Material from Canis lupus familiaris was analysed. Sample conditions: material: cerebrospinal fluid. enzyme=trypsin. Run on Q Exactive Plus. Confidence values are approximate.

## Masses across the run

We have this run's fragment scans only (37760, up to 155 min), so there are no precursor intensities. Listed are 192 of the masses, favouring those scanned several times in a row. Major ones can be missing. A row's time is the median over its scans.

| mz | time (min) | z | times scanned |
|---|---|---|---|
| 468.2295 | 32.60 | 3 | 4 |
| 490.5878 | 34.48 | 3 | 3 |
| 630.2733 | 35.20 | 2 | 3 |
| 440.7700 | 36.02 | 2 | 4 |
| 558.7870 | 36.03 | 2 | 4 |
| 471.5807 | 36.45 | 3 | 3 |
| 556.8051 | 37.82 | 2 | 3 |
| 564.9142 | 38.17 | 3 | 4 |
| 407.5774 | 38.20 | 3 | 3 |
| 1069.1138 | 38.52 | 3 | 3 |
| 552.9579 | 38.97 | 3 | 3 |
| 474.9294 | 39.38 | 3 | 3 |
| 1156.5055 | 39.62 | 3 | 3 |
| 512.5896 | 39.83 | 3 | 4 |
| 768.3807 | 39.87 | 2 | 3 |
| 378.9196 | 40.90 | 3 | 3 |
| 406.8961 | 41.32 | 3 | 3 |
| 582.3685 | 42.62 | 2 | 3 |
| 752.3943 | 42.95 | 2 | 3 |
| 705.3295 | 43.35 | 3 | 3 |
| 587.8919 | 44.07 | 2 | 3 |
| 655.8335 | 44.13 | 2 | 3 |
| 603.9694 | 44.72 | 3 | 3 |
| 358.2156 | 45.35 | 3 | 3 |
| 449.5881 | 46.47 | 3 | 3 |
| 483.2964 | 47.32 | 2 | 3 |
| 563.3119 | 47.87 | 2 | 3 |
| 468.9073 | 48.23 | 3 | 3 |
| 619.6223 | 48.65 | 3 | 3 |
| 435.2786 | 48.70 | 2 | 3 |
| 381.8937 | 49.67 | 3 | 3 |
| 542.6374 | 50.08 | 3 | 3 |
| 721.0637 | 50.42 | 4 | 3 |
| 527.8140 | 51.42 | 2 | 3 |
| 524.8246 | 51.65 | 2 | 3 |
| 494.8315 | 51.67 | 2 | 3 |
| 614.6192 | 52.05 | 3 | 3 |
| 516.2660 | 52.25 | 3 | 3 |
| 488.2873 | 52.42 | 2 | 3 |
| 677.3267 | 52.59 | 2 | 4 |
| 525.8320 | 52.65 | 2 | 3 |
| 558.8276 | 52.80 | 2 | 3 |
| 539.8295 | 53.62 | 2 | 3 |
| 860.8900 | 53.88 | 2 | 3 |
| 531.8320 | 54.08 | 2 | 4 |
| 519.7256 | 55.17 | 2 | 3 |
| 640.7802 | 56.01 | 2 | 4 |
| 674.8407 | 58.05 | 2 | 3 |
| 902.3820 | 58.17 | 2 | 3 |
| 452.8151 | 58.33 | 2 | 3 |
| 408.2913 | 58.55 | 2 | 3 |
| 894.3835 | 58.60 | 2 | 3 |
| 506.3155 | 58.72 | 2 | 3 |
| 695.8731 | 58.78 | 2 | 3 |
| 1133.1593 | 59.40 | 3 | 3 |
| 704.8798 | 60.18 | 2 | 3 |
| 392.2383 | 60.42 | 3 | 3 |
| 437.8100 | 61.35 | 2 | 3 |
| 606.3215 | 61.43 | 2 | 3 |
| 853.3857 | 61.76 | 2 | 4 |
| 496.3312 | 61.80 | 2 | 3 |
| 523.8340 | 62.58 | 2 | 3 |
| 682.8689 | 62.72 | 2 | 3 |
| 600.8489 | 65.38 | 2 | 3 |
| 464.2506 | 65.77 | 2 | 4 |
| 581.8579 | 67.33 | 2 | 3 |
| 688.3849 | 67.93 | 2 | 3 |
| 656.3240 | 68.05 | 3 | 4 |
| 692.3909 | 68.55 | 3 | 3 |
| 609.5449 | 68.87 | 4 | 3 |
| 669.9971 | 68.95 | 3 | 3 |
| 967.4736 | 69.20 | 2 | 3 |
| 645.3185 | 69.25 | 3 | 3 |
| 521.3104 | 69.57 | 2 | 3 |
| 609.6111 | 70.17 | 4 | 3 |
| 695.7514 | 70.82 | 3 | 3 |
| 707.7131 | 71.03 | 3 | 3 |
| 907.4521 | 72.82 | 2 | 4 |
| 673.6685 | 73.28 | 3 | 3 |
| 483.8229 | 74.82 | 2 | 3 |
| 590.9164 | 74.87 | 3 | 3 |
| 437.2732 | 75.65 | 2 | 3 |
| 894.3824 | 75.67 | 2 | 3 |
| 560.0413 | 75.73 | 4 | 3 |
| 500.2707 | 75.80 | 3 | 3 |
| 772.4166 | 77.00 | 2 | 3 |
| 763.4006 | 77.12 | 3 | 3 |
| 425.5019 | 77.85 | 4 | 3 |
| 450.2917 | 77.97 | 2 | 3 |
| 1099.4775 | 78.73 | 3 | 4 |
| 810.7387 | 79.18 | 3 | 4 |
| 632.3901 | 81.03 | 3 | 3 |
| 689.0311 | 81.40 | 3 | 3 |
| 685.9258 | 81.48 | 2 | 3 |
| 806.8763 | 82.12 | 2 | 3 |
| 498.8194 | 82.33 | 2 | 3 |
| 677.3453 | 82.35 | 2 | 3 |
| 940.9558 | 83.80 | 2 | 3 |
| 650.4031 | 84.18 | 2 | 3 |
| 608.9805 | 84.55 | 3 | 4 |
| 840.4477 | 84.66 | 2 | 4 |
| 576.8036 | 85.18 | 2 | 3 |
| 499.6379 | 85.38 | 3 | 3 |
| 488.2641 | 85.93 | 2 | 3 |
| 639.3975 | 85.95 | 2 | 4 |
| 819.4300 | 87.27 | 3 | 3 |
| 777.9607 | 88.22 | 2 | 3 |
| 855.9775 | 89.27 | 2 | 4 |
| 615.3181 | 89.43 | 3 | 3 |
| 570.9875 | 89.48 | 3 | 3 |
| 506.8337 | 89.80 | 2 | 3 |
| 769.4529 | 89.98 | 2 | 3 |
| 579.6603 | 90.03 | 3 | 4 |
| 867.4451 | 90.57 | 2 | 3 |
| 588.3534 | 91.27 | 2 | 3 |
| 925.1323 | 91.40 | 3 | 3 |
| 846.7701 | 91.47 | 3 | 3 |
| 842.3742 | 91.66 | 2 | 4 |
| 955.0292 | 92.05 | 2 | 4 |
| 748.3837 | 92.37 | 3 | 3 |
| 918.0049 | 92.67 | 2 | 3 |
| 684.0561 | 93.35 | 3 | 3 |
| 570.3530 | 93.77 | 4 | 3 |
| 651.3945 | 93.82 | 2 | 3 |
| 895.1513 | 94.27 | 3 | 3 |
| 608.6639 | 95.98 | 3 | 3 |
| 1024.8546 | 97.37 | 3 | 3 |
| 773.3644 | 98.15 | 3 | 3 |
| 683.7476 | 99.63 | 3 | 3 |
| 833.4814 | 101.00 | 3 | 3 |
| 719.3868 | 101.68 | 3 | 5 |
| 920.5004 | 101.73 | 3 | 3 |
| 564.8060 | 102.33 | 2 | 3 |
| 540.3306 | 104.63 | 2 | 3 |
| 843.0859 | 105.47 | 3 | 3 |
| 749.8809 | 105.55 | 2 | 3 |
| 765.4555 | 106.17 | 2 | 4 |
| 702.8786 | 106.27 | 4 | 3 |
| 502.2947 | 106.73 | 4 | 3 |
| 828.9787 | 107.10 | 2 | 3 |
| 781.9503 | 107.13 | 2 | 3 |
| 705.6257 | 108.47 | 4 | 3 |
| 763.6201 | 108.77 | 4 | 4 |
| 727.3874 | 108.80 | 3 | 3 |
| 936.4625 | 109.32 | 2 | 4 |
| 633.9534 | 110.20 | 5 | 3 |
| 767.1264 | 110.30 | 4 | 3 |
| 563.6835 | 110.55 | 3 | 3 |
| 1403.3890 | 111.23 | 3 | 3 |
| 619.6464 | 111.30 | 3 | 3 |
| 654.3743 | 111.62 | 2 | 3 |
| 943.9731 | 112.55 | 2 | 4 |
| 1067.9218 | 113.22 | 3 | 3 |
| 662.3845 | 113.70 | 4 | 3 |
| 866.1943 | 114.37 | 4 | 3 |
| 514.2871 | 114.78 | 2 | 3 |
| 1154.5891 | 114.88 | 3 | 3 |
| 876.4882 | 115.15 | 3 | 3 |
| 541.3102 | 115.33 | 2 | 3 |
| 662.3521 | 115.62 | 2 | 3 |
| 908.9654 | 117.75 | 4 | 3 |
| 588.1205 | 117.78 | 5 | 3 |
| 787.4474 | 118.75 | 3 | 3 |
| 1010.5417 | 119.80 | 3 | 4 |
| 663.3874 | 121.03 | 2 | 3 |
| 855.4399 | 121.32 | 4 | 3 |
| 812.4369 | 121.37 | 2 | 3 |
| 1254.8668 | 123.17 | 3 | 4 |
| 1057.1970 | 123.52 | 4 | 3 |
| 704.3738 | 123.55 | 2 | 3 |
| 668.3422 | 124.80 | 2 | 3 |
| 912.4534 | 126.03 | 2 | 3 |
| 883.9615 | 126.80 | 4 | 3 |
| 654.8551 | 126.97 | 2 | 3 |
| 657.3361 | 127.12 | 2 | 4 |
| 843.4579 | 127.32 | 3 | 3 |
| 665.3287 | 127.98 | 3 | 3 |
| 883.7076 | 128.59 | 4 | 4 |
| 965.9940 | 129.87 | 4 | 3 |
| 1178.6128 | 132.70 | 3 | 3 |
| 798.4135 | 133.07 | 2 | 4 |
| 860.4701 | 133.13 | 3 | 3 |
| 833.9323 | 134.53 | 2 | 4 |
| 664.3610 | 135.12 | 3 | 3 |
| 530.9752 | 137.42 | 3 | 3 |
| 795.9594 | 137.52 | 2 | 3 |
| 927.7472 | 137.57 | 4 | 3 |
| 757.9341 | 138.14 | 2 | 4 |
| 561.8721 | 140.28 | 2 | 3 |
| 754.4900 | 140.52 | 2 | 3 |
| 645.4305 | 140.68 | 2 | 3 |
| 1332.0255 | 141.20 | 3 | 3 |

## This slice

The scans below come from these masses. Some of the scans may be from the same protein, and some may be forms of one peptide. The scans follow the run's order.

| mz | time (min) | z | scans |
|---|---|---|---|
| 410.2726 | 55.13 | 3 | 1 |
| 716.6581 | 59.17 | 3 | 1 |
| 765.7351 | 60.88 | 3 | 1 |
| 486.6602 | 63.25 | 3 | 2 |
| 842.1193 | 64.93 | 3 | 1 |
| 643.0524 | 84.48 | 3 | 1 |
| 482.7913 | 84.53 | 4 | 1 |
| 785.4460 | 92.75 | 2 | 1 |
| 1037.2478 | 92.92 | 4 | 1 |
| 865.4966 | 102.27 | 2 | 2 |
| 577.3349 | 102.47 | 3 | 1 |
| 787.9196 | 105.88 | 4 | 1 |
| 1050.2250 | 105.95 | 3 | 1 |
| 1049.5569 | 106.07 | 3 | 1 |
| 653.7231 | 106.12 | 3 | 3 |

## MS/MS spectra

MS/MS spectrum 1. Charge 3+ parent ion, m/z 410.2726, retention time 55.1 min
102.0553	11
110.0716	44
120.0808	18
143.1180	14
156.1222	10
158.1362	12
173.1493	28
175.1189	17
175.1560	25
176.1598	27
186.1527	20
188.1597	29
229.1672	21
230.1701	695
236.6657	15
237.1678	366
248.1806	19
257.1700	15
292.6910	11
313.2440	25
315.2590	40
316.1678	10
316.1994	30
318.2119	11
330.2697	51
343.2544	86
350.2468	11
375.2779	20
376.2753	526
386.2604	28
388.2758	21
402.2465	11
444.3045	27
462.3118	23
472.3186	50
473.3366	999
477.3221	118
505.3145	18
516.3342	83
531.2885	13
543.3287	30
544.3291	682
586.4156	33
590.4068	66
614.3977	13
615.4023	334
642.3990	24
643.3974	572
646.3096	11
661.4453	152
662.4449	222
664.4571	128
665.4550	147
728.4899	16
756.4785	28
Fragment assignments:
tag ion 230.1701
b3+ 544.3291
b4+ 643.3974
y1+ 376.2753
y2++ 237.1678
a4+ 615.4023
a3+ 516.3342
a1+ 330.2697
y3+ 586.4156
b5+ 756.4785
y4+++ 229.1672
a5+ 728.4899
Rank 1: K[TMT6plex]DAVIPK[TMT6plex]
Est. probability: 35%
Alternatives: none in contention
From: C-type lectin domain family 3 member B (CLEC3B, A0A8C0N269), if the peptide is right

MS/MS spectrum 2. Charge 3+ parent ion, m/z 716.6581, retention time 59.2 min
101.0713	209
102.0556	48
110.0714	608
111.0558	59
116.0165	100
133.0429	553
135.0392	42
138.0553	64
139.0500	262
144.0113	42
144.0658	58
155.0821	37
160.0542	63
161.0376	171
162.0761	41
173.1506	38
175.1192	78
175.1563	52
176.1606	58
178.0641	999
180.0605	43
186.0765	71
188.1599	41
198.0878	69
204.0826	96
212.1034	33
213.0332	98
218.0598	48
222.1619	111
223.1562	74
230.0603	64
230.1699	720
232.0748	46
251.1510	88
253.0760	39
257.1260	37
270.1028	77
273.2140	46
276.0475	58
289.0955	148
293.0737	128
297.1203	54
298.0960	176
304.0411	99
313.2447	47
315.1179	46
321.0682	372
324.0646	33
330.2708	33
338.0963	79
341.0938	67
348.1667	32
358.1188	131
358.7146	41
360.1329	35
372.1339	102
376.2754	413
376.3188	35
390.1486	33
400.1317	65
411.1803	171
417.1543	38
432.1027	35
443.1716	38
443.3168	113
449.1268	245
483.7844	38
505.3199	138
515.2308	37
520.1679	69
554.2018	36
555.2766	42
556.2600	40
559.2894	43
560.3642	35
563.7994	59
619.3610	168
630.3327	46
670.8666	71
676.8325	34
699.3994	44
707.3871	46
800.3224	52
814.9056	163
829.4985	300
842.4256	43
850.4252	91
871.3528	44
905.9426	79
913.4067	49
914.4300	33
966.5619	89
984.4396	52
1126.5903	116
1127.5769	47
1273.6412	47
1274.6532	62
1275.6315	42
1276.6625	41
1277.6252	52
Fragment assignments:
tag ion 230.1699
Imm-H 110.0714
a1+ 133.0429
y1+ 376.2754
b2+ 321.0682
y5+ 829.4985
b3+ 449.1268
Imm-Q 101.0713
int IC[Carbamidomethyl]H 411.1803
y3+ 619.3610
y12++ 814.9056
int AGC[Carbamidomethyl] 289.0955
y2+ 505.3199
a2+ 293.0737
y7+ 1126.5903
y13++ 850.4252
y6+ 966.5619
y14-NH3++ 905.9426
y9++ 670.8666
b4+ 520.1679
y7++ 563.7994
Imm-E 102.0556
y4-NH3+ 699.3994
y7-NH3++ 555.2766
y4++ 358.7146
y6++ 483.7844
int C[Carbamidomethyl]QAG 417.1543
int QAG 257.1260
int C[Carbamidomethyl]QA 360.1329
b3-NH3+ 432.1027
Rank 1: C[Carbamidomethyl]C[Carbamidomethyl]QAGC[Carbamidomethyl]ATIC[Carbamidomethyl]HLPNEK[TMT6plex]
Est. probability: 99%
Alternatives: none in contention
From: WAP four-disulfide core domain protein 2 (WFDC2, Q28894)

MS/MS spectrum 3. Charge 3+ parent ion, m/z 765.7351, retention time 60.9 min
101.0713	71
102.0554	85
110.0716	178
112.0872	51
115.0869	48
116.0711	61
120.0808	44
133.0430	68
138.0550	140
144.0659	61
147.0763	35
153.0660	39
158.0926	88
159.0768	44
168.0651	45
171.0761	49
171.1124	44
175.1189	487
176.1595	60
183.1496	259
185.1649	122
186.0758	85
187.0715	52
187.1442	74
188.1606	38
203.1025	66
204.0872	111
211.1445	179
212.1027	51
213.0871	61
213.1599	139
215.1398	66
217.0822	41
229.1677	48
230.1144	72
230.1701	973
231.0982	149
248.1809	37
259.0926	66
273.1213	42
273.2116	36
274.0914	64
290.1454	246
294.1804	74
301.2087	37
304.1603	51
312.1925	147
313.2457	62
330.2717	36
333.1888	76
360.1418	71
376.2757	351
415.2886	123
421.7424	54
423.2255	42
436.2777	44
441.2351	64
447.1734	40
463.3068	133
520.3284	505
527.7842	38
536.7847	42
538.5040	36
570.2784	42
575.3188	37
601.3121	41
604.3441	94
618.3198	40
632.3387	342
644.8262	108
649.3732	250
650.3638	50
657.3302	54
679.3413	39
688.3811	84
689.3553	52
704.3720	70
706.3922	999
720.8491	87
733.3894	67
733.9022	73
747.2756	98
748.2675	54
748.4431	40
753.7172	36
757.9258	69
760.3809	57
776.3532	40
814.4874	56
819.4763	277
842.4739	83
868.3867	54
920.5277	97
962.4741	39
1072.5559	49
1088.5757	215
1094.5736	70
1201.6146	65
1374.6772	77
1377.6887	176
Fragment assignments:
y5+ 706.3922
tag ion 230.1701
y3+ 520.3284
y1+ 376.2757
b4+ 632.3387
y6+ 819.4763
y4+ 649.3732
int PIT 312.1925
y2+ 463.3068
b10++ 644.8262
y7+ 920.5277
a4+ 604.3441
Imm-E 102.0554
y5-H2O+ 688.3811
b6+ 842.4739
int PIT-H2O 294.1804
int TEE 360.1418
y9+ 1094.5736
Imm-C(cam) 133.0430
b9+ 1201.6146
int PITE 441.2351
b6++ 421.7424
y5-NH3+ 689.3553
b8+ 1072.5559
int PITEE 570.2784
b8++ 536.7847
b9++ 601.3121
int TEES 447.1734
b11-H2O++ 679.3413
b8-H2O++ 527.7842
int C[Carbamidomethyl]GK[TMT6plex] 575.3188
Rank 1: GC[Carbamidomethyl]GK[TMT6plex]PITEESSTLGEGSK[TMT6plex]
Est. probability: 99%
Alternatives: none in contention
From: Neural cell adhesion molecule L1-like protein (A0A8C0NJW6)

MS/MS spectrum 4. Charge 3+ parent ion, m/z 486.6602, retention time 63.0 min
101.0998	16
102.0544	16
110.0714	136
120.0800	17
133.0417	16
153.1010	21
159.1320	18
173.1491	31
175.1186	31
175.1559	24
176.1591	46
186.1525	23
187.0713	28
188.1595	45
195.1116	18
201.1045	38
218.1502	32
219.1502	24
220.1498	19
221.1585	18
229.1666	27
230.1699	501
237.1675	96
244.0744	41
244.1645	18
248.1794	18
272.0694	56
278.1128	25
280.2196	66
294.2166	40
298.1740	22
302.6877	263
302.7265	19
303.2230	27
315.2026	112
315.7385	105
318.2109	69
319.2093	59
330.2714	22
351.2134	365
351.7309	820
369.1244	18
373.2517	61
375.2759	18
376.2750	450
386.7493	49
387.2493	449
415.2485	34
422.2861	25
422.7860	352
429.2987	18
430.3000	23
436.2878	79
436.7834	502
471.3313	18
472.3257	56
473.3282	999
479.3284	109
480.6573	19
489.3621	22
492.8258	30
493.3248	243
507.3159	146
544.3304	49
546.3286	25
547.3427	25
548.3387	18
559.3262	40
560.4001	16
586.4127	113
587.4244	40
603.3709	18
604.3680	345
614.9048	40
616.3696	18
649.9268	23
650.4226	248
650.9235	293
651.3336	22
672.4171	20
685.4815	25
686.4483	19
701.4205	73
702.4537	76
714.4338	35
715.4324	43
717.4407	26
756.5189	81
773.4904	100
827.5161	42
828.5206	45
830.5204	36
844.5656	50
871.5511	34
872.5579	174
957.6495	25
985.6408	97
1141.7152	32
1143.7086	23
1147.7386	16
Fragment assignments:
y2+ 473.3282
b2++ 351.7309
b4++ 436.7834
tag ion 230.1699
y1+ 376.2750
b3++ 387.2493
b5++ 493.3248
b4+ 872.5579
y3+ 586.4127
b3+ 773.4904
b5+ 985.6408
y2++ 237.1675
y5+ 756.5189
b2+ 702.4537
a4+ 844.5656
b1++ 294.2166
b1+ 587.4244
y6+ 871.5511
int DA 187.0713
y4+++ 229.1666
a5+ 957.6495
y4+ 685.4815
p-H2O+++ 480.6573
Rank 1: [TMT6plex]-K[TMT6plex]DAVIPK[TMT6plex]
Est. probability: 99%
Alternatives: none in contention
From: C-type lectin domain family 3 member B (CLEC3B, A0A8C0N269)

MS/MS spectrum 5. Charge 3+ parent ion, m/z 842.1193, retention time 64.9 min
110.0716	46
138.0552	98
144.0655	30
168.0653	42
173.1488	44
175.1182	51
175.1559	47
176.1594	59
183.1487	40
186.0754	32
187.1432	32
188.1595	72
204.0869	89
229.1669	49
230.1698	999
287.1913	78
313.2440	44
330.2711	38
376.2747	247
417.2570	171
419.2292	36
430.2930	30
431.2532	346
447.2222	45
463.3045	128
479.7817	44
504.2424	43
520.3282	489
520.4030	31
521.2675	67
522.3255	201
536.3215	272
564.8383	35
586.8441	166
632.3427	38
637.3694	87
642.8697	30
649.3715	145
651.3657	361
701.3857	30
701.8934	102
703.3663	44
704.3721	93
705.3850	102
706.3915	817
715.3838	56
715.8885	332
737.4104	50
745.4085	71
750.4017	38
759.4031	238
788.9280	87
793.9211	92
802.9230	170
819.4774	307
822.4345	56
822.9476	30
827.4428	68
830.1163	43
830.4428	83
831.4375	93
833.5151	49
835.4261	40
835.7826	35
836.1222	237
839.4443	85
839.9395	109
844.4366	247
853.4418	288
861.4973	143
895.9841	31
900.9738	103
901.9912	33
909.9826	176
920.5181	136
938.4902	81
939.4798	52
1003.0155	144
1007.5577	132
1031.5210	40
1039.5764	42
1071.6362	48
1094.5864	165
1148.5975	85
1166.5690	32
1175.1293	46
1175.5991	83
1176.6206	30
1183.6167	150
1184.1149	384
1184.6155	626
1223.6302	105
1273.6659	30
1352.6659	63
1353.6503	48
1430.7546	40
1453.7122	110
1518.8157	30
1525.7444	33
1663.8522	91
Relative to scan 3, the neutral mass is about 229.15 Da heavier. The peaks in common include that scan's y1+, y2+, y3+, y4+, y5+, y6+, y7+ and y9+. Shifted by that mass, divided by the ion's charge: scan 3's b4+ to 861.4973, b6+ to 1071.6362, b6++ to 536.3215, b8++ to 651.3657, b9+ to 1430.7546.
Fragment assignments:
tag ion 230.1698
y5+ 706.3915
y3+ 520.3282
b8++ 651.3657
b4++ 431.2532
b9++ 715.8885
y6+ 819.4774
b12++ 853.4418
b6++ 536.3215
b12-H2O++ 844.4366
y1+ 376.2747
b10++ 759.4031
p-H2O+++ 836.1222
b13++ 909.9826
b11++ 802.9230
b7++ 586.8441
y9+ 1094.5864
y4+ 649.3715
b15++ 1003.0155
b4+ 861.4973
y7+ 920.5181
y8+ 1007.5577
y2+ 463.3045
y12+ 1453.7122
y10+ 1223.6302
b13-H2O++ 900.9738
b11-H2O++ 793.9211
y14+ 1663.8522
b14++ 938.4902
b1+ 287.1913
y11+ 1352.6659
b6+ 1071.6362
b2+ 447.2222
b5++ 479.7817
b3+ 504.2424
y16++ 1039.5764
b9+ 1430.7546
b16++ 1031.5210
y4-NH3+ 632.3427
b10-H2O++ 750.4017
a2+ 419.2292
Rank 1: [TMT6plex]-GC[Carbamidomethyl]GK[TMT6plex]PITEESSTLGEGSK[TMT6plex]
Est. probability: 99%
Alternatives: none in contention
From: Neural cell adhesion molecule L1-like protein (A0A8C0NJW6)

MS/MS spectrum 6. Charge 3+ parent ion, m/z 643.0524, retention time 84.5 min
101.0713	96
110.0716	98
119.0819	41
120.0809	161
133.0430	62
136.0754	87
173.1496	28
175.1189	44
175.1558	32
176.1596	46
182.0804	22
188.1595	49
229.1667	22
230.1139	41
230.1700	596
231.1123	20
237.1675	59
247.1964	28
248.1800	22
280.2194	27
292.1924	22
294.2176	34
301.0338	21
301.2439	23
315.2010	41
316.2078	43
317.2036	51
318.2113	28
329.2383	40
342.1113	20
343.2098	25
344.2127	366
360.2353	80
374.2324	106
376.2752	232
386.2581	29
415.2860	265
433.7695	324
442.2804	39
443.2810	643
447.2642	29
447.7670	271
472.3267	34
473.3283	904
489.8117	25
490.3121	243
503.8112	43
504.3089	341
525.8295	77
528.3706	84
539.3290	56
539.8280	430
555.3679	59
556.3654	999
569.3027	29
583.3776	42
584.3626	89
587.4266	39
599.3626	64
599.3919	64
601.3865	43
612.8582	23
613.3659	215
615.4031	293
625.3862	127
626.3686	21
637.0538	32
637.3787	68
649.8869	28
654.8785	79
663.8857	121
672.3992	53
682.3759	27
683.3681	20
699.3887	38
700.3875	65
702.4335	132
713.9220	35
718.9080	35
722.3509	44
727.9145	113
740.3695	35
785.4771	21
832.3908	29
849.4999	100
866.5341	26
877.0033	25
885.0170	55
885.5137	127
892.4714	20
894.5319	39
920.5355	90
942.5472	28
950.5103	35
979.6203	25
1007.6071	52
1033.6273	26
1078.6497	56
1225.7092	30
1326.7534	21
Fragment assignments:
y2+ 473.3283
tag ion 230.1700
b5++ 539.8280
b4++ 504.3089
b3++ 447.7670
y1+ 376.2752
b6++ 613.3659
Imm-F 120.0809
y4+ 702.4335
b7++ 663.8857
b8++ 727.9145
b2++ 374.2324
y5+ 849.4999
Imm-Q 101.0713
y6+ 920.5355
y3-NH3+ 584.3626
b7-H2O++ 654.8785
p-NH3+++ 637.3787
Imm-C(cam) 133.0430
y2++ 237.1675
b5+ 1078.6497
b4+ 1007.6071
y3+ 601.3865
y3-H2O+ 583.3776
b3+ 894.5319
b1+ 587.4266
b8-H2O++ 718.9080
b1++ 294.2176
p-H2O+++ 637.0538
b6+ 1225.7092
a3+ 866.5341
y7+ 1033.6273
a4+ 979.6203
y4-NH3++ 343.2098
b7+ 1326.7534
Rank 1: [TMT6plex]-K[TMT6plex]C[Carbamidomethyl]FLAFTQPK[TMT6plex]
Est. probability: 99%
Alternatives: none in contention
From: C-type lectin domain family 3 member B (CLEC3B, A0A8C0N269)
Probably mixed in: [TMT6plex]-FC[Carbamidomethyl]GQLGSPLGNPPEAR/3 at m/z 643.67, with y1+ 175.1189, y5+ 569.3027, b4+ 722.3509, y7+ 740.3695, y9+ 950.5103

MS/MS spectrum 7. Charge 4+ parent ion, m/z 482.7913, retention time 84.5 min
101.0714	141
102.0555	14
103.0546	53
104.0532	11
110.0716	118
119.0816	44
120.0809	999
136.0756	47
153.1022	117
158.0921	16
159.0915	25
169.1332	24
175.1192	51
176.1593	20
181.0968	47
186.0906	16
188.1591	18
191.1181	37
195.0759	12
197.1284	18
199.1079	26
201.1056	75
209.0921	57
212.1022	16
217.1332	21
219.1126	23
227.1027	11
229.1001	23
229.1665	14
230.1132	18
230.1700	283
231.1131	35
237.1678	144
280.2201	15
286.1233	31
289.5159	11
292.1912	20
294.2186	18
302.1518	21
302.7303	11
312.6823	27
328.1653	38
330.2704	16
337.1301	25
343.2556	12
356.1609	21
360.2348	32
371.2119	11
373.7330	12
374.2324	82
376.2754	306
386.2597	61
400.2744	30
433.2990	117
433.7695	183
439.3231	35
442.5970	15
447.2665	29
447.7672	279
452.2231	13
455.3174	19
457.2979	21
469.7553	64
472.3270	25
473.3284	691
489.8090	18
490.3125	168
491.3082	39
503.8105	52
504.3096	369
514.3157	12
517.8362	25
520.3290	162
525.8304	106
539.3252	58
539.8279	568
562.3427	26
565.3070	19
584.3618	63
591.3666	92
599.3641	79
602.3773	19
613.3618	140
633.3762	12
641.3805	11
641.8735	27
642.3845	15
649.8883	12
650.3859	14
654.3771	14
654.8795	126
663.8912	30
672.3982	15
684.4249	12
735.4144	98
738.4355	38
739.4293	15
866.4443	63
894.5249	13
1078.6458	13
Fragment assignments:
Imm-F 120.0809
y2+ 473.3284
b5++ 539.8279
b4++ 504.3096
y1+ 376.2754
tag ion 230.1700
b3++ 447.7672
y2++ 237.1678
Imm-Q 101.0714
b6++ 613.3618
b7-H2O++ 654.8795
b2++ 374.2324
y3-NH3+ 584.3618
int AF-CO 191.1181
b7++ 663.8912
int AF 219.1126
y2-H2O+ 455.3174
b1++ 294.2186
int TQ 230.1132
int TQ-H2O 212.1022
b3+ 894.5249
b5+ 1078.6458
y4-H2O+ 684.4249
Rank 1: [TMT6plex]-K[TMT6plex]C[Carbamidomethyl]FLAFTQPK[TMT6plex] selected as M+1
Est. probability: 99%
Alternatives: none in contention
From: C-type lectin domain family 3 member B (CLEC3B, A0A8C0N269)

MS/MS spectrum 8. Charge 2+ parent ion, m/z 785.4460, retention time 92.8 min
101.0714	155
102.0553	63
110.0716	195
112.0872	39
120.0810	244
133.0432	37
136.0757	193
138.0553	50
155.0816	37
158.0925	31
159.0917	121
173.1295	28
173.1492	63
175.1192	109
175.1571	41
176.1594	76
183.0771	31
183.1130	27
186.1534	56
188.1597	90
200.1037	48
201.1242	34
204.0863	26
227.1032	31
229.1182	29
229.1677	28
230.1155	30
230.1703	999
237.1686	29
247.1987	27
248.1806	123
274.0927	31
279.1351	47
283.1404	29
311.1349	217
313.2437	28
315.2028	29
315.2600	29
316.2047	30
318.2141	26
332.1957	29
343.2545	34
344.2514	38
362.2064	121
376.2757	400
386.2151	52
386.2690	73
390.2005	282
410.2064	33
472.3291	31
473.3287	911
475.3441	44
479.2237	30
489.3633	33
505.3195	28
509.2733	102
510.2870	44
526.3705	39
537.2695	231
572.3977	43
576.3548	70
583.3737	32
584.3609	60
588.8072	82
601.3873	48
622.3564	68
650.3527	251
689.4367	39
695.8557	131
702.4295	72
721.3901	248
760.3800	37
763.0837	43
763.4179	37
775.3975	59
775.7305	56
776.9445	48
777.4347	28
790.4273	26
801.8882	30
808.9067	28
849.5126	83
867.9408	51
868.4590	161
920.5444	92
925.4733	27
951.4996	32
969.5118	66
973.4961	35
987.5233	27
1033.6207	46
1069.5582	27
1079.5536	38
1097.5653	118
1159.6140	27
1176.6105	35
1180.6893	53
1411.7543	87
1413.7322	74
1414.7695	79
Against scan 6, this peptide measures about 357.26 Da lighter. The peaks in common include that scan's y1+, y2+, y3+, y4+, y6+ and y7+. Shifted by that mass: that scan's b3+ to 537.2695 (b2+ here), b4+ to 650.3527 (b3+ here), b5+ to 721.3901 (b4+ here), b6+ to 868.4590 (b5+ here), b7+ to 969.5118 (b6+ here).
Fragment assignments:
tag ion 230.1703
y2+ 473.3287
y1+ 376.2757
b1+ 390.2005
b3+ 650.3527
b4+ 721.3901
Imm-F 120.0810
b2+ 537.2695
b5+ 868.4590
Imm-Q 101.0714
a1+ 362.2064
b7+ 1097.5653
a2+ 509.2733
y6+ 920.5444
y4+ 702.4295
a3+ 622.3564
b6+ 969.5118
y3-NH3+ 584.3609
y8+ 1180.6893
y3+ 601.3873
y7+ 1033.6207
b7-H2O+ 1079.5536
Imm-C(cam) 133.0432
b8-H2O+ 1176.6105
y3-H2O+ 583.3737
b6-H2O+ 951.4996
int TQ 230.1155
int FLA 332.1957
Rank 1: [TMT6plex]-C[Carbamidomethyl]FLAFTQPK[TMT6plex]
Est. probability: 99%
Alternatives: none in contention
From: C-type lectin domain family 3 member B (CLEC3B, A0A8C0N269)

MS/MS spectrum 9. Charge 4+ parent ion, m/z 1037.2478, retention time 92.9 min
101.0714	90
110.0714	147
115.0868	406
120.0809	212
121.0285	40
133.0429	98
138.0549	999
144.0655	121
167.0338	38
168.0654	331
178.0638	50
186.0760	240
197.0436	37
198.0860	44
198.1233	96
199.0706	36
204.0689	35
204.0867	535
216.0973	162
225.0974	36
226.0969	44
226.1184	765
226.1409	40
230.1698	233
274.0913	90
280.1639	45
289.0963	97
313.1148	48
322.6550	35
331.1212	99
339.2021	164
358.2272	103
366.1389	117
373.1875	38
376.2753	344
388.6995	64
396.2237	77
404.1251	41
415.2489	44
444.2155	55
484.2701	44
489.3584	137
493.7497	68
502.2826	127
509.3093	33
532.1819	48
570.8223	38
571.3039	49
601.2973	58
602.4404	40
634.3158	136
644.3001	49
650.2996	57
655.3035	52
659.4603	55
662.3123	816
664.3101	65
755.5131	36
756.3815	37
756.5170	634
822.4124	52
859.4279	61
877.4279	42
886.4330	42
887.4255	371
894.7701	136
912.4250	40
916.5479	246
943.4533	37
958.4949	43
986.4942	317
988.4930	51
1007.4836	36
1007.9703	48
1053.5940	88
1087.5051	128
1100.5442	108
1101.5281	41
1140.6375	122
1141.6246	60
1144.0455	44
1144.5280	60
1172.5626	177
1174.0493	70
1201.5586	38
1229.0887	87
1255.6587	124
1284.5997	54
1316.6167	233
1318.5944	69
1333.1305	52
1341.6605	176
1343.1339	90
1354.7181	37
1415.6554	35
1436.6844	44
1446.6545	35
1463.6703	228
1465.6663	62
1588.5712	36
Fragment assignments:
b4+ 662.3123
int PQ 226.1184
y5+ 756.5170
b6+ 887.4255
y1+ 376.2753
b7+ 986.4942
y6+ 916.5479
tag ion 230.1698
b10+ 1316.6167
b11+ 1463.6703
Imm-F 120.0809
y18++ 1172.5626
y21++ 1341.6605
int PQL 339.2021
int NT 216.0973
Imm-H 110.0714
y2+ 489.3584
y21+++ 894.7701
a4+ 634.3158
y16++ 1087.5051
b3+ 502.2826
y9+ 1255.6587
y8+ 1140.6375
b8+ 1100.5442
b1+ 358.2272
Imm-C(cam) 133.0429
int C[Carbamidomethyl]Q 289.0963
int PQ-CO 198.1233
Imm-Q 101.0714
y7+ 1053.5940
y19++ 1229.0887
int PQLG 396.2237
a6+ 859.4279
y4+ 659.4603
y20-NH3++ 1284.5997
int PQVNTD 655.3035
y21-NH3++ 1333.1305
b4-H2O+ 644.3001
int C[Carbamidomethyl]QDQ 532.1819
int NT-H2O 198.0860
b2+ 415.2489
y17++ 1144.0455
b3-H2O+ 484.2701
a7+ 958.4949
y13-NH3++ 877.4279
int C[Carbamidomethyl]QD 404.1251
y3+ 602.4404
int FPQ 373.1875
y8++ 570.8223
y14++ 943.4533
y10+ 1354.7181
y15++ 1007.4836
int SH 225.0974
b11-NH3+ 1446.6545
int PQLGL 509.3093
Rank 1: [TMT6plex]-QGSC[Carbamidomethyl]PQVNTDFPQLGLC[Carbamidomethyl]QDQC[Carbamidomethyl]QVDSHC[Carbamidomethyl]PGLLK[TMT6plex] selected as M+1
Est. probability: 90%
Alternatives: none in contention

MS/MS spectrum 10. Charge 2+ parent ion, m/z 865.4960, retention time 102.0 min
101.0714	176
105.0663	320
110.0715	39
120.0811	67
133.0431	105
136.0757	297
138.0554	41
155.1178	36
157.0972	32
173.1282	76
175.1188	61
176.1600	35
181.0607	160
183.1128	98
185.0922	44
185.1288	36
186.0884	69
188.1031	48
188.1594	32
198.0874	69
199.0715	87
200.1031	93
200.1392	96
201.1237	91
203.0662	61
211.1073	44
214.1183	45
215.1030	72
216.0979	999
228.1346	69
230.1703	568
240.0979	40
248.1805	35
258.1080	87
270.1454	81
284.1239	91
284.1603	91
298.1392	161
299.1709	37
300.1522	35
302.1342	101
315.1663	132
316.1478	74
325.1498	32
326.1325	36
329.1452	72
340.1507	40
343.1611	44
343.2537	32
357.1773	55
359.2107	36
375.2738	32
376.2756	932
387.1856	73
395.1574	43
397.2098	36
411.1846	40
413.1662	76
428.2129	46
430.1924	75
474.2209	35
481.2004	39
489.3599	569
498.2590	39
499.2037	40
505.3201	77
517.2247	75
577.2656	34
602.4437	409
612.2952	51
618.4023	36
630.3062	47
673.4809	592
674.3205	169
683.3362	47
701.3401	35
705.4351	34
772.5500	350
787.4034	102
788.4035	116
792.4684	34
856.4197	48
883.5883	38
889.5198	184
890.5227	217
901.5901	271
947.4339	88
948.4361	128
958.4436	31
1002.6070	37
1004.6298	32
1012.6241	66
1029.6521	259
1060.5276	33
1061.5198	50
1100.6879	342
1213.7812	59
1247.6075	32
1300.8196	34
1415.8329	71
Fragment assignments:
b2+ 216.0979
y1+ 376.2756
y4+ 673.4809
y2+ 489.3599
tag ion 230.1703
y3+ 602.4437
y5+ 772.5500
y8+ 1100.6879
y6+ 901.5901
y7+ 1029.6521
Imm-Q 101.0714
b3-NH3+ 298.1392
b3+ 315.1663
int VDS 302.1342
int SL-H2O 183.1128
int QV-CO 200.1392
int AQ 200.1031
int VDS-H2O 284.1239
int SL 201.1237
int QE 258.1080
b2-NH3+ 199.0715
b4-NH3+ 413.1662
int SL-CO 173.1282
b5+ 517.2247
b4+ 430.1924
int DSL 316.1478
int DSLA 387.1856
int AQE 329.1452
int VD 215.1030
y11+ 1415.8329
b2-H2O+ 198.0874
int QV 228.1346
y7-NH3+ 1012.6241
int DS 203.0662
y9+ 1213.7812
int QEV 357.1773
b6-H2O+ 612.2952
a2+ 188.1031
b7-H2O+ 683.3362
b6+ 630.3062
int AQEV 428.2129
int QVD 343.1611
int QE-H2O 240.0979
y6-H2O+ 883.5883
int LA 185.1288
b7+ 701.3401
b9+ 958.4436
Rank 1: SQVDSLAQEVALLK[TMT6plex]
Est. probability: 99%
Alternatives: none in contention
From: C-type lectin domain family 3 member B (CLEC3B, A0A8C0N269)

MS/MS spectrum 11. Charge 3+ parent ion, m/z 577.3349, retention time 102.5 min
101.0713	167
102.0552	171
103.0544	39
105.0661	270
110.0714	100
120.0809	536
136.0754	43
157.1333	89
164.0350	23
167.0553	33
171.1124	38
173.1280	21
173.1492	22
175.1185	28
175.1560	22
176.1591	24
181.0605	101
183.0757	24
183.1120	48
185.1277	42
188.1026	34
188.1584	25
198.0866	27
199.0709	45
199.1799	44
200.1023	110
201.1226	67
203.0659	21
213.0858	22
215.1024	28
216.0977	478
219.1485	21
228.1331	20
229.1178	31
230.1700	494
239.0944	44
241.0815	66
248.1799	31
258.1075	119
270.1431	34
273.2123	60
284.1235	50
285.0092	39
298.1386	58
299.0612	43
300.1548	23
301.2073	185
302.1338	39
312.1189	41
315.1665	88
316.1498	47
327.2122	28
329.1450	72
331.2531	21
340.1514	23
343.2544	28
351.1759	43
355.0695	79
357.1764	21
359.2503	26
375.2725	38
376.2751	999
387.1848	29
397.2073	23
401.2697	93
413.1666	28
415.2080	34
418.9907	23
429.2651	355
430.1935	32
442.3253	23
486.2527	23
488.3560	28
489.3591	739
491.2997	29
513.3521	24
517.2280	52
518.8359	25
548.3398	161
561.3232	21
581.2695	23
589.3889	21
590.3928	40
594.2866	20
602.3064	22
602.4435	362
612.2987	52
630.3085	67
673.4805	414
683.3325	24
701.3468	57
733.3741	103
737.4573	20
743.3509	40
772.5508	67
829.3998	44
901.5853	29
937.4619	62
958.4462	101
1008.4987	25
The same neutral mass as scan 10, at another charge and at about the same time. Shared peaks include that scan's b7+, b9+, y1+, y2+, y3+, y4+, y5+ and y6+.
Fragment assignments:
y1+ 376.2751
y2+ 489.3591
tag ion 230.1700
b2+ 216.0977
y4+ 673.4805
y3+ 602.4435
Imm-E 102.0552
Imm-Q 101.0713
int QE 258.1075
int AQ 200.1023
b9+ 958.4462
int LA-CO 157.1333
b3+ 315.1665
int AQE 329.1450
int SL 201.1226
y5+ 772.5508
b6+ 630.3085
b3-NH3+ 298.1386
b7+ 701.3468
b5+ 517.2280
b6-H2O+ 612.2987
int VDS-H2O 284.1235
int SL-H2O 183.1120
int DSL 316.1498
b2-NH3+ 199.0709
b8+ 829.3998
int LA 185.1277
int VDS 302.1338
int VA 171.1124
a2+ 188.1026
b4+ 430.1935
int EV 229.1178
y6+ 901.5853
int DSLA 387.1848
b4-NH3+ 413.1666
int VD 215.1024
b2-H2O+ 198.0866
y1-NH3+ 359.2503
b7-H2O+ 683.3325
int EVA 300.1548
int QEV 357.1764
int SL-CO 173.1280
int DS 203.0659
int QV 228.1331
Rank 1: SQVDSLAQEVALLK[TMT6plex]
Est. probability: 99%
Alternatives: none in contention
From: C-type lectin domain family 3 member B (CLEC3B, A0A8C0N269)

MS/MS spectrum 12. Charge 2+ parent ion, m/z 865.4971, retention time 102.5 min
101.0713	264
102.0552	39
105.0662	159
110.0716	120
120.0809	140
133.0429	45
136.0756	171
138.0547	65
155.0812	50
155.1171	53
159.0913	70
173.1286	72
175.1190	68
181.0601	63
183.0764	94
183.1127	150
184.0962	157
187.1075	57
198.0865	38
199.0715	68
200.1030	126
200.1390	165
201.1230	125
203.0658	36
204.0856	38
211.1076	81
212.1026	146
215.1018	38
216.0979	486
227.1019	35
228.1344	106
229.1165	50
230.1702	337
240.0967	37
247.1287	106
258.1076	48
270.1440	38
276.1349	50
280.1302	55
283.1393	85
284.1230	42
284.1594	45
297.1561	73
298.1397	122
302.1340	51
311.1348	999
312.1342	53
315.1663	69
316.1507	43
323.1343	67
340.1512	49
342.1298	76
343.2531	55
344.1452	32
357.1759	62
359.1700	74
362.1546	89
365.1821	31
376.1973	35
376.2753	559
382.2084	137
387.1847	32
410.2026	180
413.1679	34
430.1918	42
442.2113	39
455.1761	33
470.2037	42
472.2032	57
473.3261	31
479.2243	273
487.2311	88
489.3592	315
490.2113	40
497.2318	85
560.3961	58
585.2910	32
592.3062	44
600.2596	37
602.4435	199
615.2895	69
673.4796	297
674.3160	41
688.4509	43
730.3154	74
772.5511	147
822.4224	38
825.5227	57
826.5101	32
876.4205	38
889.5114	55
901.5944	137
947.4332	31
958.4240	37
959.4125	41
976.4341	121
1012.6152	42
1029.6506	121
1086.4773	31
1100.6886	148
Same precursor as scan 10. Shared peaks include scan 10's y1+, y2+, y3+, y4+, y5+, y6+, y7+ and y8+.
Fragment assignments:
y1+ 376.2753
b2+ 216.0979
tag ion 230.1702
y2+ 489.3592
y4+ 673.4796
Imm-Q 101.0713
y3+ 602.4435
y8+ 1100.6886
y5+ 772.5511
y6+ 901.5944
b3-NH3+ 298.1397
y7+ 1029.6506
b3-H2O+ 297.1561
b3+ 315.1663
b2-NH3+ 199.0715
int QEV 357.1759
int VDS 302.1340
int DSL 316.1507
b4+ 430.1918
int VDS-H2O 284.1230
y7-NH3+ 1012.6152
Imm-E 102.0552
b2-H2O+ 198.0865
b4-NH3+ 413.1679
int DSLA 387.1847
Rank 1: SQVDSLAQEVALLK[TMT6plex]
Est. probability: 99%
Alternatives: none in contention
From: C-type lectin domain family 3 member B (CLEC3B, A0A8C0N269)

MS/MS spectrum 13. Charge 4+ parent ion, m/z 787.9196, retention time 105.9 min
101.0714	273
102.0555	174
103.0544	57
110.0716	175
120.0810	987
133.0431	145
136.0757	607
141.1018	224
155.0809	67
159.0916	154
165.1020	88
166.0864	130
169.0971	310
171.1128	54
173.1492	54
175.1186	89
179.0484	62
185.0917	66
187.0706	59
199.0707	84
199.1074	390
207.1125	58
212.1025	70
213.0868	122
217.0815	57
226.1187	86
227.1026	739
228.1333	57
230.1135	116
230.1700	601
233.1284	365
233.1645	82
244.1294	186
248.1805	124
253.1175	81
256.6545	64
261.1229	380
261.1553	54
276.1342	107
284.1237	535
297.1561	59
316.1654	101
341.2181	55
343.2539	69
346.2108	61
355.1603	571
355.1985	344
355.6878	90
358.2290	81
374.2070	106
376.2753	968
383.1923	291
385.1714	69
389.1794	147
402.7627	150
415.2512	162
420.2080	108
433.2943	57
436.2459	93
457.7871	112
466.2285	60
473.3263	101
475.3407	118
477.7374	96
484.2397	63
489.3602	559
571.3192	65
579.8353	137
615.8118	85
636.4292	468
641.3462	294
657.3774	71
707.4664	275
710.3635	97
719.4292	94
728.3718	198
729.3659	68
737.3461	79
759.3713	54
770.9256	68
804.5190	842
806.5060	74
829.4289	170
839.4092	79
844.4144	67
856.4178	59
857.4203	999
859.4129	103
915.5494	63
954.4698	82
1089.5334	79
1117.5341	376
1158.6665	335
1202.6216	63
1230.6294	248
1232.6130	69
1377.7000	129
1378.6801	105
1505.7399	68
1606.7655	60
Fragment assignments:
b7+ 857.4203
Imm-F 120.0810
y1+ 376.2753
y5+ 804.5190
int PE 227.1026
Imm-Y 136.0757
tag ion 230.1700
int PEQ 355.1603
y2+ 489.3602
int GPE 284.1237
y3+ 636.4292
int TP 199.1074
int PY 261.1229
b9+ 1117.5341
int PY-CO 233.1284
y8+ 1158.6665
int PA 169.0971
b5+ 641.3462
int PEGV 383.1923
y4+ 707.4664
Imm-Q 101.0714
b10+ 1230.6294
int PA-CO 141.1018
b6+ 728.3718
Imm-E 102.0555
a7+ 829.4289
b3+ 415.2512
y5++ 402.7627
y8++ 579.8353
b11+ 1377.7000
int QT 230.1135
int FQ 276.1342
int PYI 374.2070
int PAF 316.1654
b6-H2O+ 710.3635
int QP 226.1187
int ES-H2O 199.0707
b8+ 954.4698
b2+ 358.2290
b7-H2O+ 839.4092
int QT-H2O 212.1025
int TPEG 385.1714
y12++ 770.9256
b12+ 1505.7399
int GP 155.0809
y8-NH3++ 571.3192
a10+ 1202.6216
y6-NH3+ 915.5494
int EG 187.0706
int QPA 297.1561
int ES 217.0815
int TP-CO 171.1128
Rank 1: [TMT6plex]-GAGPESEPYIFQTPEGVPEQPAFLK[TMT6plex] selected as M+2
Est. probability: 99%
Alternatives: none in contention
From: Neural cell adhesion molecule L1-like protein (A0A8C0NJW6)

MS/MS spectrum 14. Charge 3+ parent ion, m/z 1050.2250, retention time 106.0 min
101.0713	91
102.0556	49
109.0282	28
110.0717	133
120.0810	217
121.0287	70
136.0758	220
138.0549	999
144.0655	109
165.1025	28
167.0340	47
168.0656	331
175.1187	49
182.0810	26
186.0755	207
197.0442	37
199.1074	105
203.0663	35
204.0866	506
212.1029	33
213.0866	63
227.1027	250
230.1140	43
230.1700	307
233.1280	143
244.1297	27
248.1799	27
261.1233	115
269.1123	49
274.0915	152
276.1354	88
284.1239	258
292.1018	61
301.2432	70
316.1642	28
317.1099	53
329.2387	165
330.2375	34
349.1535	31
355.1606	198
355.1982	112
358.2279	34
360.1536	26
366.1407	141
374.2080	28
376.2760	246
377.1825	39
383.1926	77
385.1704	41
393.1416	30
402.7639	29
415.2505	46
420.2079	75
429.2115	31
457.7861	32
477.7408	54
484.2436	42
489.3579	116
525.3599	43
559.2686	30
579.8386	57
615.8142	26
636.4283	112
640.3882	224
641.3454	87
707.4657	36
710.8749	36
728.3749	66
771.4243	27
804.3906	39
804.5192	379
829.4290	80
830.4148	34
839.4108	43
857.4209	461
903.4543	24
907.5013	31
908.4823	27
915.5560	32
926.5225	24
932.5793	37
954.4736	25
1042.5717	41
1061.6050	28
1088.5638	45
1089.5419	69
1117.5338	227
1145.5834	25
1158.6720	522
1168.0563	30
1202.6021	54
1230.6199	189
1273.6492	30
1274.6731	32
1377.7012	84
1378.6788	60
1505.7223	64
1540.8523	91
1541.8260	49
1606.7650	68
Fragment assignments:
y8+ 1158.6720
b7+ 857.4209
y5+ 804.5192
tag ion 230.1700
int GPE 284.1239
y1+ 376.2760
b9+ 1117.5338
Imm-Y 136.0758
Imm-F 120.0810
int PEQ 355.1606
b10+ 1230.6199
y2+ 489.3579
y3+ 636.4283
Imm-Q 101.0713
y12+ 1540.8523
b5+ 641.3454
b11+ 1377.7012
a7+ 829.4290
int PEGV 383.1926
a9+ 1089.5419
b6+ 728.3749
y8++ 579.8386
Imm-E 102.0556
b3+ 415.2505
b7-H2O+ 839.4108
int TPEG 385.1704
int FQT 377.1825
y6+ 932.5793
y4+ 707.4657
b2+ 358.2279
a2+ 330.2375
y6-NH3+ 915.5560
y5++ 402.7639
int PAF 316.1642
int PYI 374.2080
b8+ 954.4736
Rank 1: [TMT6plex]-GAGPESEPYIFQTPEGVPEQPAFLK[TMT6plex] selected as M+2
Est. probability: 98%
Alternatives: none in contention
From: Neural cell adhesion molecule L1-like protein (A0A8C0NJW6)

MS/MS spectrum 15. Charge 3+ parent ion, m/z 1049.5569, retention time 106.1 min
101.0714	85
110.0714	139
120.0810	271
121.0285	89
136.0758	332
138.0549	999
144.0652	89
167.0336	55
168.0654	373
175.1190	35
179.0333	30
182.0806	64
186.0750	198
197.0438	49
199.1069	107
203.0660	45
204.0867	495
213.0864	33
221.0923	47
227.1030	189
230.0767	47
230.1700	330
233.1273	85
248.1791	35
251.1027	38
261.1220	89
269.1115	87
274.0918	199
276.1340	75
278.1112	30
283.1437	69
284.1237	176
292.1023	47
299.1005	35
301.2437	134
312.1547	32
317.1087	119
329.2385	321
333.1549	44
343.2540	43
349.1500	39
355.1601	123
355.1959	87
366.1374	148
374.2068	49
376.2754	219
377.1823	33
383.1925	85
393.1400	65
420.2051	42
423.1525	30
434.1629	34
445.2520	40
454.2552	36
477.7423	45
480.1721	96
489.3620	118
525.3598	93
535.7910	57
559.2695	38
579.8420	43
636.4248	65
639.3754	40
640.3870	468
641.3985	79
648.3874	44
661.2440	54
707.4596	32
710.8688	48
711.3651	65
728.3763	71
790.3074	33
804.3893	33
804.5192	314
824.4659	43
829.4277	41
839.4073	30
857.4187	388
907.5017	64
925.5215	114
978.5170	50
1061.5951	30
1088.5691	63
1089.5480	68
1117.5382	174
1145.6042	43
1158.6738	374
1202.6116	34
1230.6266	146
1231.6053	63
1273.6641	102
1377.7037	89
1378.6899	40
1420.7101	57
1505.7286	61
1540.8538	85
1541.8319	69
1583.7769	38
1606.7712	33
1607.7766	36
Fragment assignments:
b7+ 857.4187
y8+ 1158.6738
Imm-Y 136.0758
tag ion 230.1700
y5+ 804.5192
Imm-F 120.0810
y1+ 376.2754
int GPE 284.1237
b9+ 1117.5382
b10+ 1230.6266
int PEQ 355.1601
y2+ 489.3620
b11+ 1377.7037
Imm-Q 101.0714
y12+ 1540.8538
int PEGV 383.1925
b6+ 728.3763
y3+ 636.4248
y17-NH3++ 1088.5691
b12+ 1505.7286
int PYI 374.2068
y18++ 1145.6042
y8++ 579.8420
a7+ 829.4277
b13+ M+1 1607.7766
b13+ 1606.7712
int FQT 377.1823
y4+ 707.4596
b7-H2O+ 839.4073
Rank 1: [TMT6plex]-GAGPESEPYIFQTPEGVPEQPAFLK[TMT6plex]
Est. probability: 99%
Alternatives: none in contention
From: Neural cell adhesion molecule L1-like protein (A0A8C0NJW6)

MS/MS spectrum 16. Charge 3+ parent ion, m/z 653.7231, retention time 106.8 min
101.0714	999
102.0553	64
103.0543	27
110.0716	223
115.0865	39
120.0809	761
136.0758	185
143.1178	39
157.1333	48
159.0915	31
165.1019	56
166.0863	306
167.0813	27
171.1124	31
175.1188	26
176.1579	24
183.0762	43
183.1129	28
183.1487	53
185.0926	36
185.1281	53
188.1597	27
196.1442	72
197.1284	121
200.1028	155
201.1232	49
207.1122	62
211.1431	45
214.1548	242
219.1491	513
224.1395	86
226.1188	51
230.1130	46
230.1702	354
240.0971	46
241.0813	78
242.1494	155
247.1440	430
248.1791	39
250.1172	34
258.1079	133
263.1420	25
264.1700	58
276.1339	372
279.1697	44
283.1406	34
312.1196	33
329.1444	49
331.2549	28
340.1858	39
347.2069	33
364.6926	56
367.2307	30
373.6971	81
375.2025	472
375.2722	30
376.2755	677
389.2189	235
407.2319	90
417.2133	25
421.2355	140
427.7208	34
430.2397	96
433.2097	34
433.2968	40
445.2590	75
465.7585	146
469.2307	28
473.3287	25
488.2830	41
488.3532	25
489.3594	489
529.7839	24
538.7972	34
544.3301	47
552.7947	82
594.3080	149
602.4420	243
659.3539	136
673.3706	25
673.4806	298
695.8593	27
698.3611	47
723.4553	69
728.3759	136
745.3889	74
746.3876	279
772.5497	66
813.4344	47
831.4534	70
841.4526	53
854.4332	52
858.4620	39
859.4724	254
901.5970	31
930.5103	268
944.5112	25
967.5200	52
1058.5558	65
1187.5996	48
Against scan 11, the neutral mass is about 229.16 Da heavier. The peaks in common include that scan's y1+, y2+, y3+, y4+, y5+ and y6+. Moved by the same mass: that scan's b2+ to 445.2590, b3+ to 544.3301, b4+ to 659.3539, b5+ to 746.3876, b6+ to 859.4724.
Fragment assignments:
Imm-Q 101.0714
y1+ 376.2755
y2+ 489.3594
tag ion 230.1702
y4+ 673.4806
b5+ 746.3876
b7+ 930.5103
b6+ 859.4724
y3+ 602.4420
b4+ 659.3539
b5-H2O+ 728.3759
b2+ 445.2590
y5+ 772.5497
b8+ 1058.5558
Imm-E 102.0553
b6-H2O+ 841.4526
int AQE 329.1444
b9+ 1187.5996
b3+ 544.3301
y6+ 901.5970
Rank 1: [TMT6plex]-SQVDSLAQEVALLK[TMT6plex]
Est. probability: 99%
Alternatives: none in contention
From: C-type lectin domain family 3 member B (CLEC3B, A0A8C0N269)

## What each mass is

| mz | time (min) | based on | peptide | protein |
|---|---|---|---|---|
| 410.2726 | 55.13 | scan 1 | K[TMT6plex]DAVIPK[TMT6plex] (only a guess) | CLEC3B, if the peptide is right |
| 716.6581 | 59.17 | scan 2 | C[Carbamidomethyl]C[Carbamidomethyl]QAGC[Carbamidomethyl]ATIC[Carbamidomethyl]HLPNEK[TMT6plex] | WFDC2 |
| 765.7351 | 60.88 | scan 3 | GC[Carbamidomethyl]GK[TMT6plex]PITEESSTLGEGSK[TMT6plex] | Neural cell adhesion molecule L1-like protein (A0A8C0NJW6) |
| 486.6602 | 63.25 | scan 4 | [TMT6plex]-K[TMT6plex]DAVIPK[TMT6plex] | CLEC3B |
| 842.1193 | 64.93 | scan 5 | [TMT6plex]-GC[Carbamidomethyl]GK[TMT6plex]PITEESSTLGEGSK[TMT6plex] | Neural cell adhesion molecule L1-like protein (A0A8C0NJW6) |
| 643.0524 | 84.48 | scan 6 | [TMT6plex]-K[TMT6plex]C[Carbamidomethyl]FLAFTQPK[TMT6plex] | CLEC3B |
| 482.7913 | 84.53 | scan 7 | [TMT6plex]-K[TMT6plex]C[Carbamidomethyl]FLAFTQPK[TMT6plex] selected as M+1 | CLEC3B |
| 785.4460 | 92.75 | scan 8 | [TMT6plex]-C[Carbamidomethyl]FLAFTQPK[TMT6plex] | CLEC3B |
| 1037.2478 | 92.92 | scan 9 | [TMT6plex]-QGSC[Carbamidomethyl]PQVNTDFPQLGLC[Carbamidomethyl]QDQC[Carbamidomethyl]QVDSHC[Carbamidomethyl]PGLLK[TMT6plex] selected as M+1 | - |
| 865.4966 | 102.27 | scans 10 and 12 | SQVDSLAQEVALLK[TMT6plex] | CLEC3B |
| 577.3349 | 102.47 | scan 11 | SQVDSLAQEVALLK[TMT6plex] | CLEC3B |
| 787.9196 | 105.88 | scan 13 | [TMT6plex]-GAGPESEPYIFQTPEGVPEQPAFLK[TMT6plex] selected as M+2 | Neural cell adhesion molecule L1-like protein (A0A8C0NJW6) |
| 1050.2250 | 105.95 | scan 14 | [TMT6plex]-GAGPESEPYIFQTPEGVPEQPAFLK[TMT6plex] selected as M+2 | Neural cell adhesion molecule L1-like protein (A0A8C0NJW6) |
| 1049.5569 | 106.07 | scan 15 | [TMT6plex]-GAGPESEPYIFQTPEGVPEQPAFLK[TMT6plex] | Neural cell adhesion molecule L1-like protein (A0A8C0NJW6) |
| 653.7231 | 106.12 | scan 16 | [TMT6plex]-SQVDSLAQEVALLK[TMT6plex] | CLEC3B |

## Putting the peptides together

- Scans 3, 5, 13, 14 and 15: 2 peptides of Neural cell adhesion molecule L1-like protein (A0A8C0NJW6). These scans cover residues 915-939 and 1016-1033 of its 1225 residues.
- Scans 4, 6, 7, 8, 10, 11, 12 and 16: 4 peptides of C-type lectin domain family 3 member B (CLEC3B, A0A8C0N269). These scans cover residues 36-42, 49-62 and 80-89 of its 202 residues. Scan 1 may belong here too.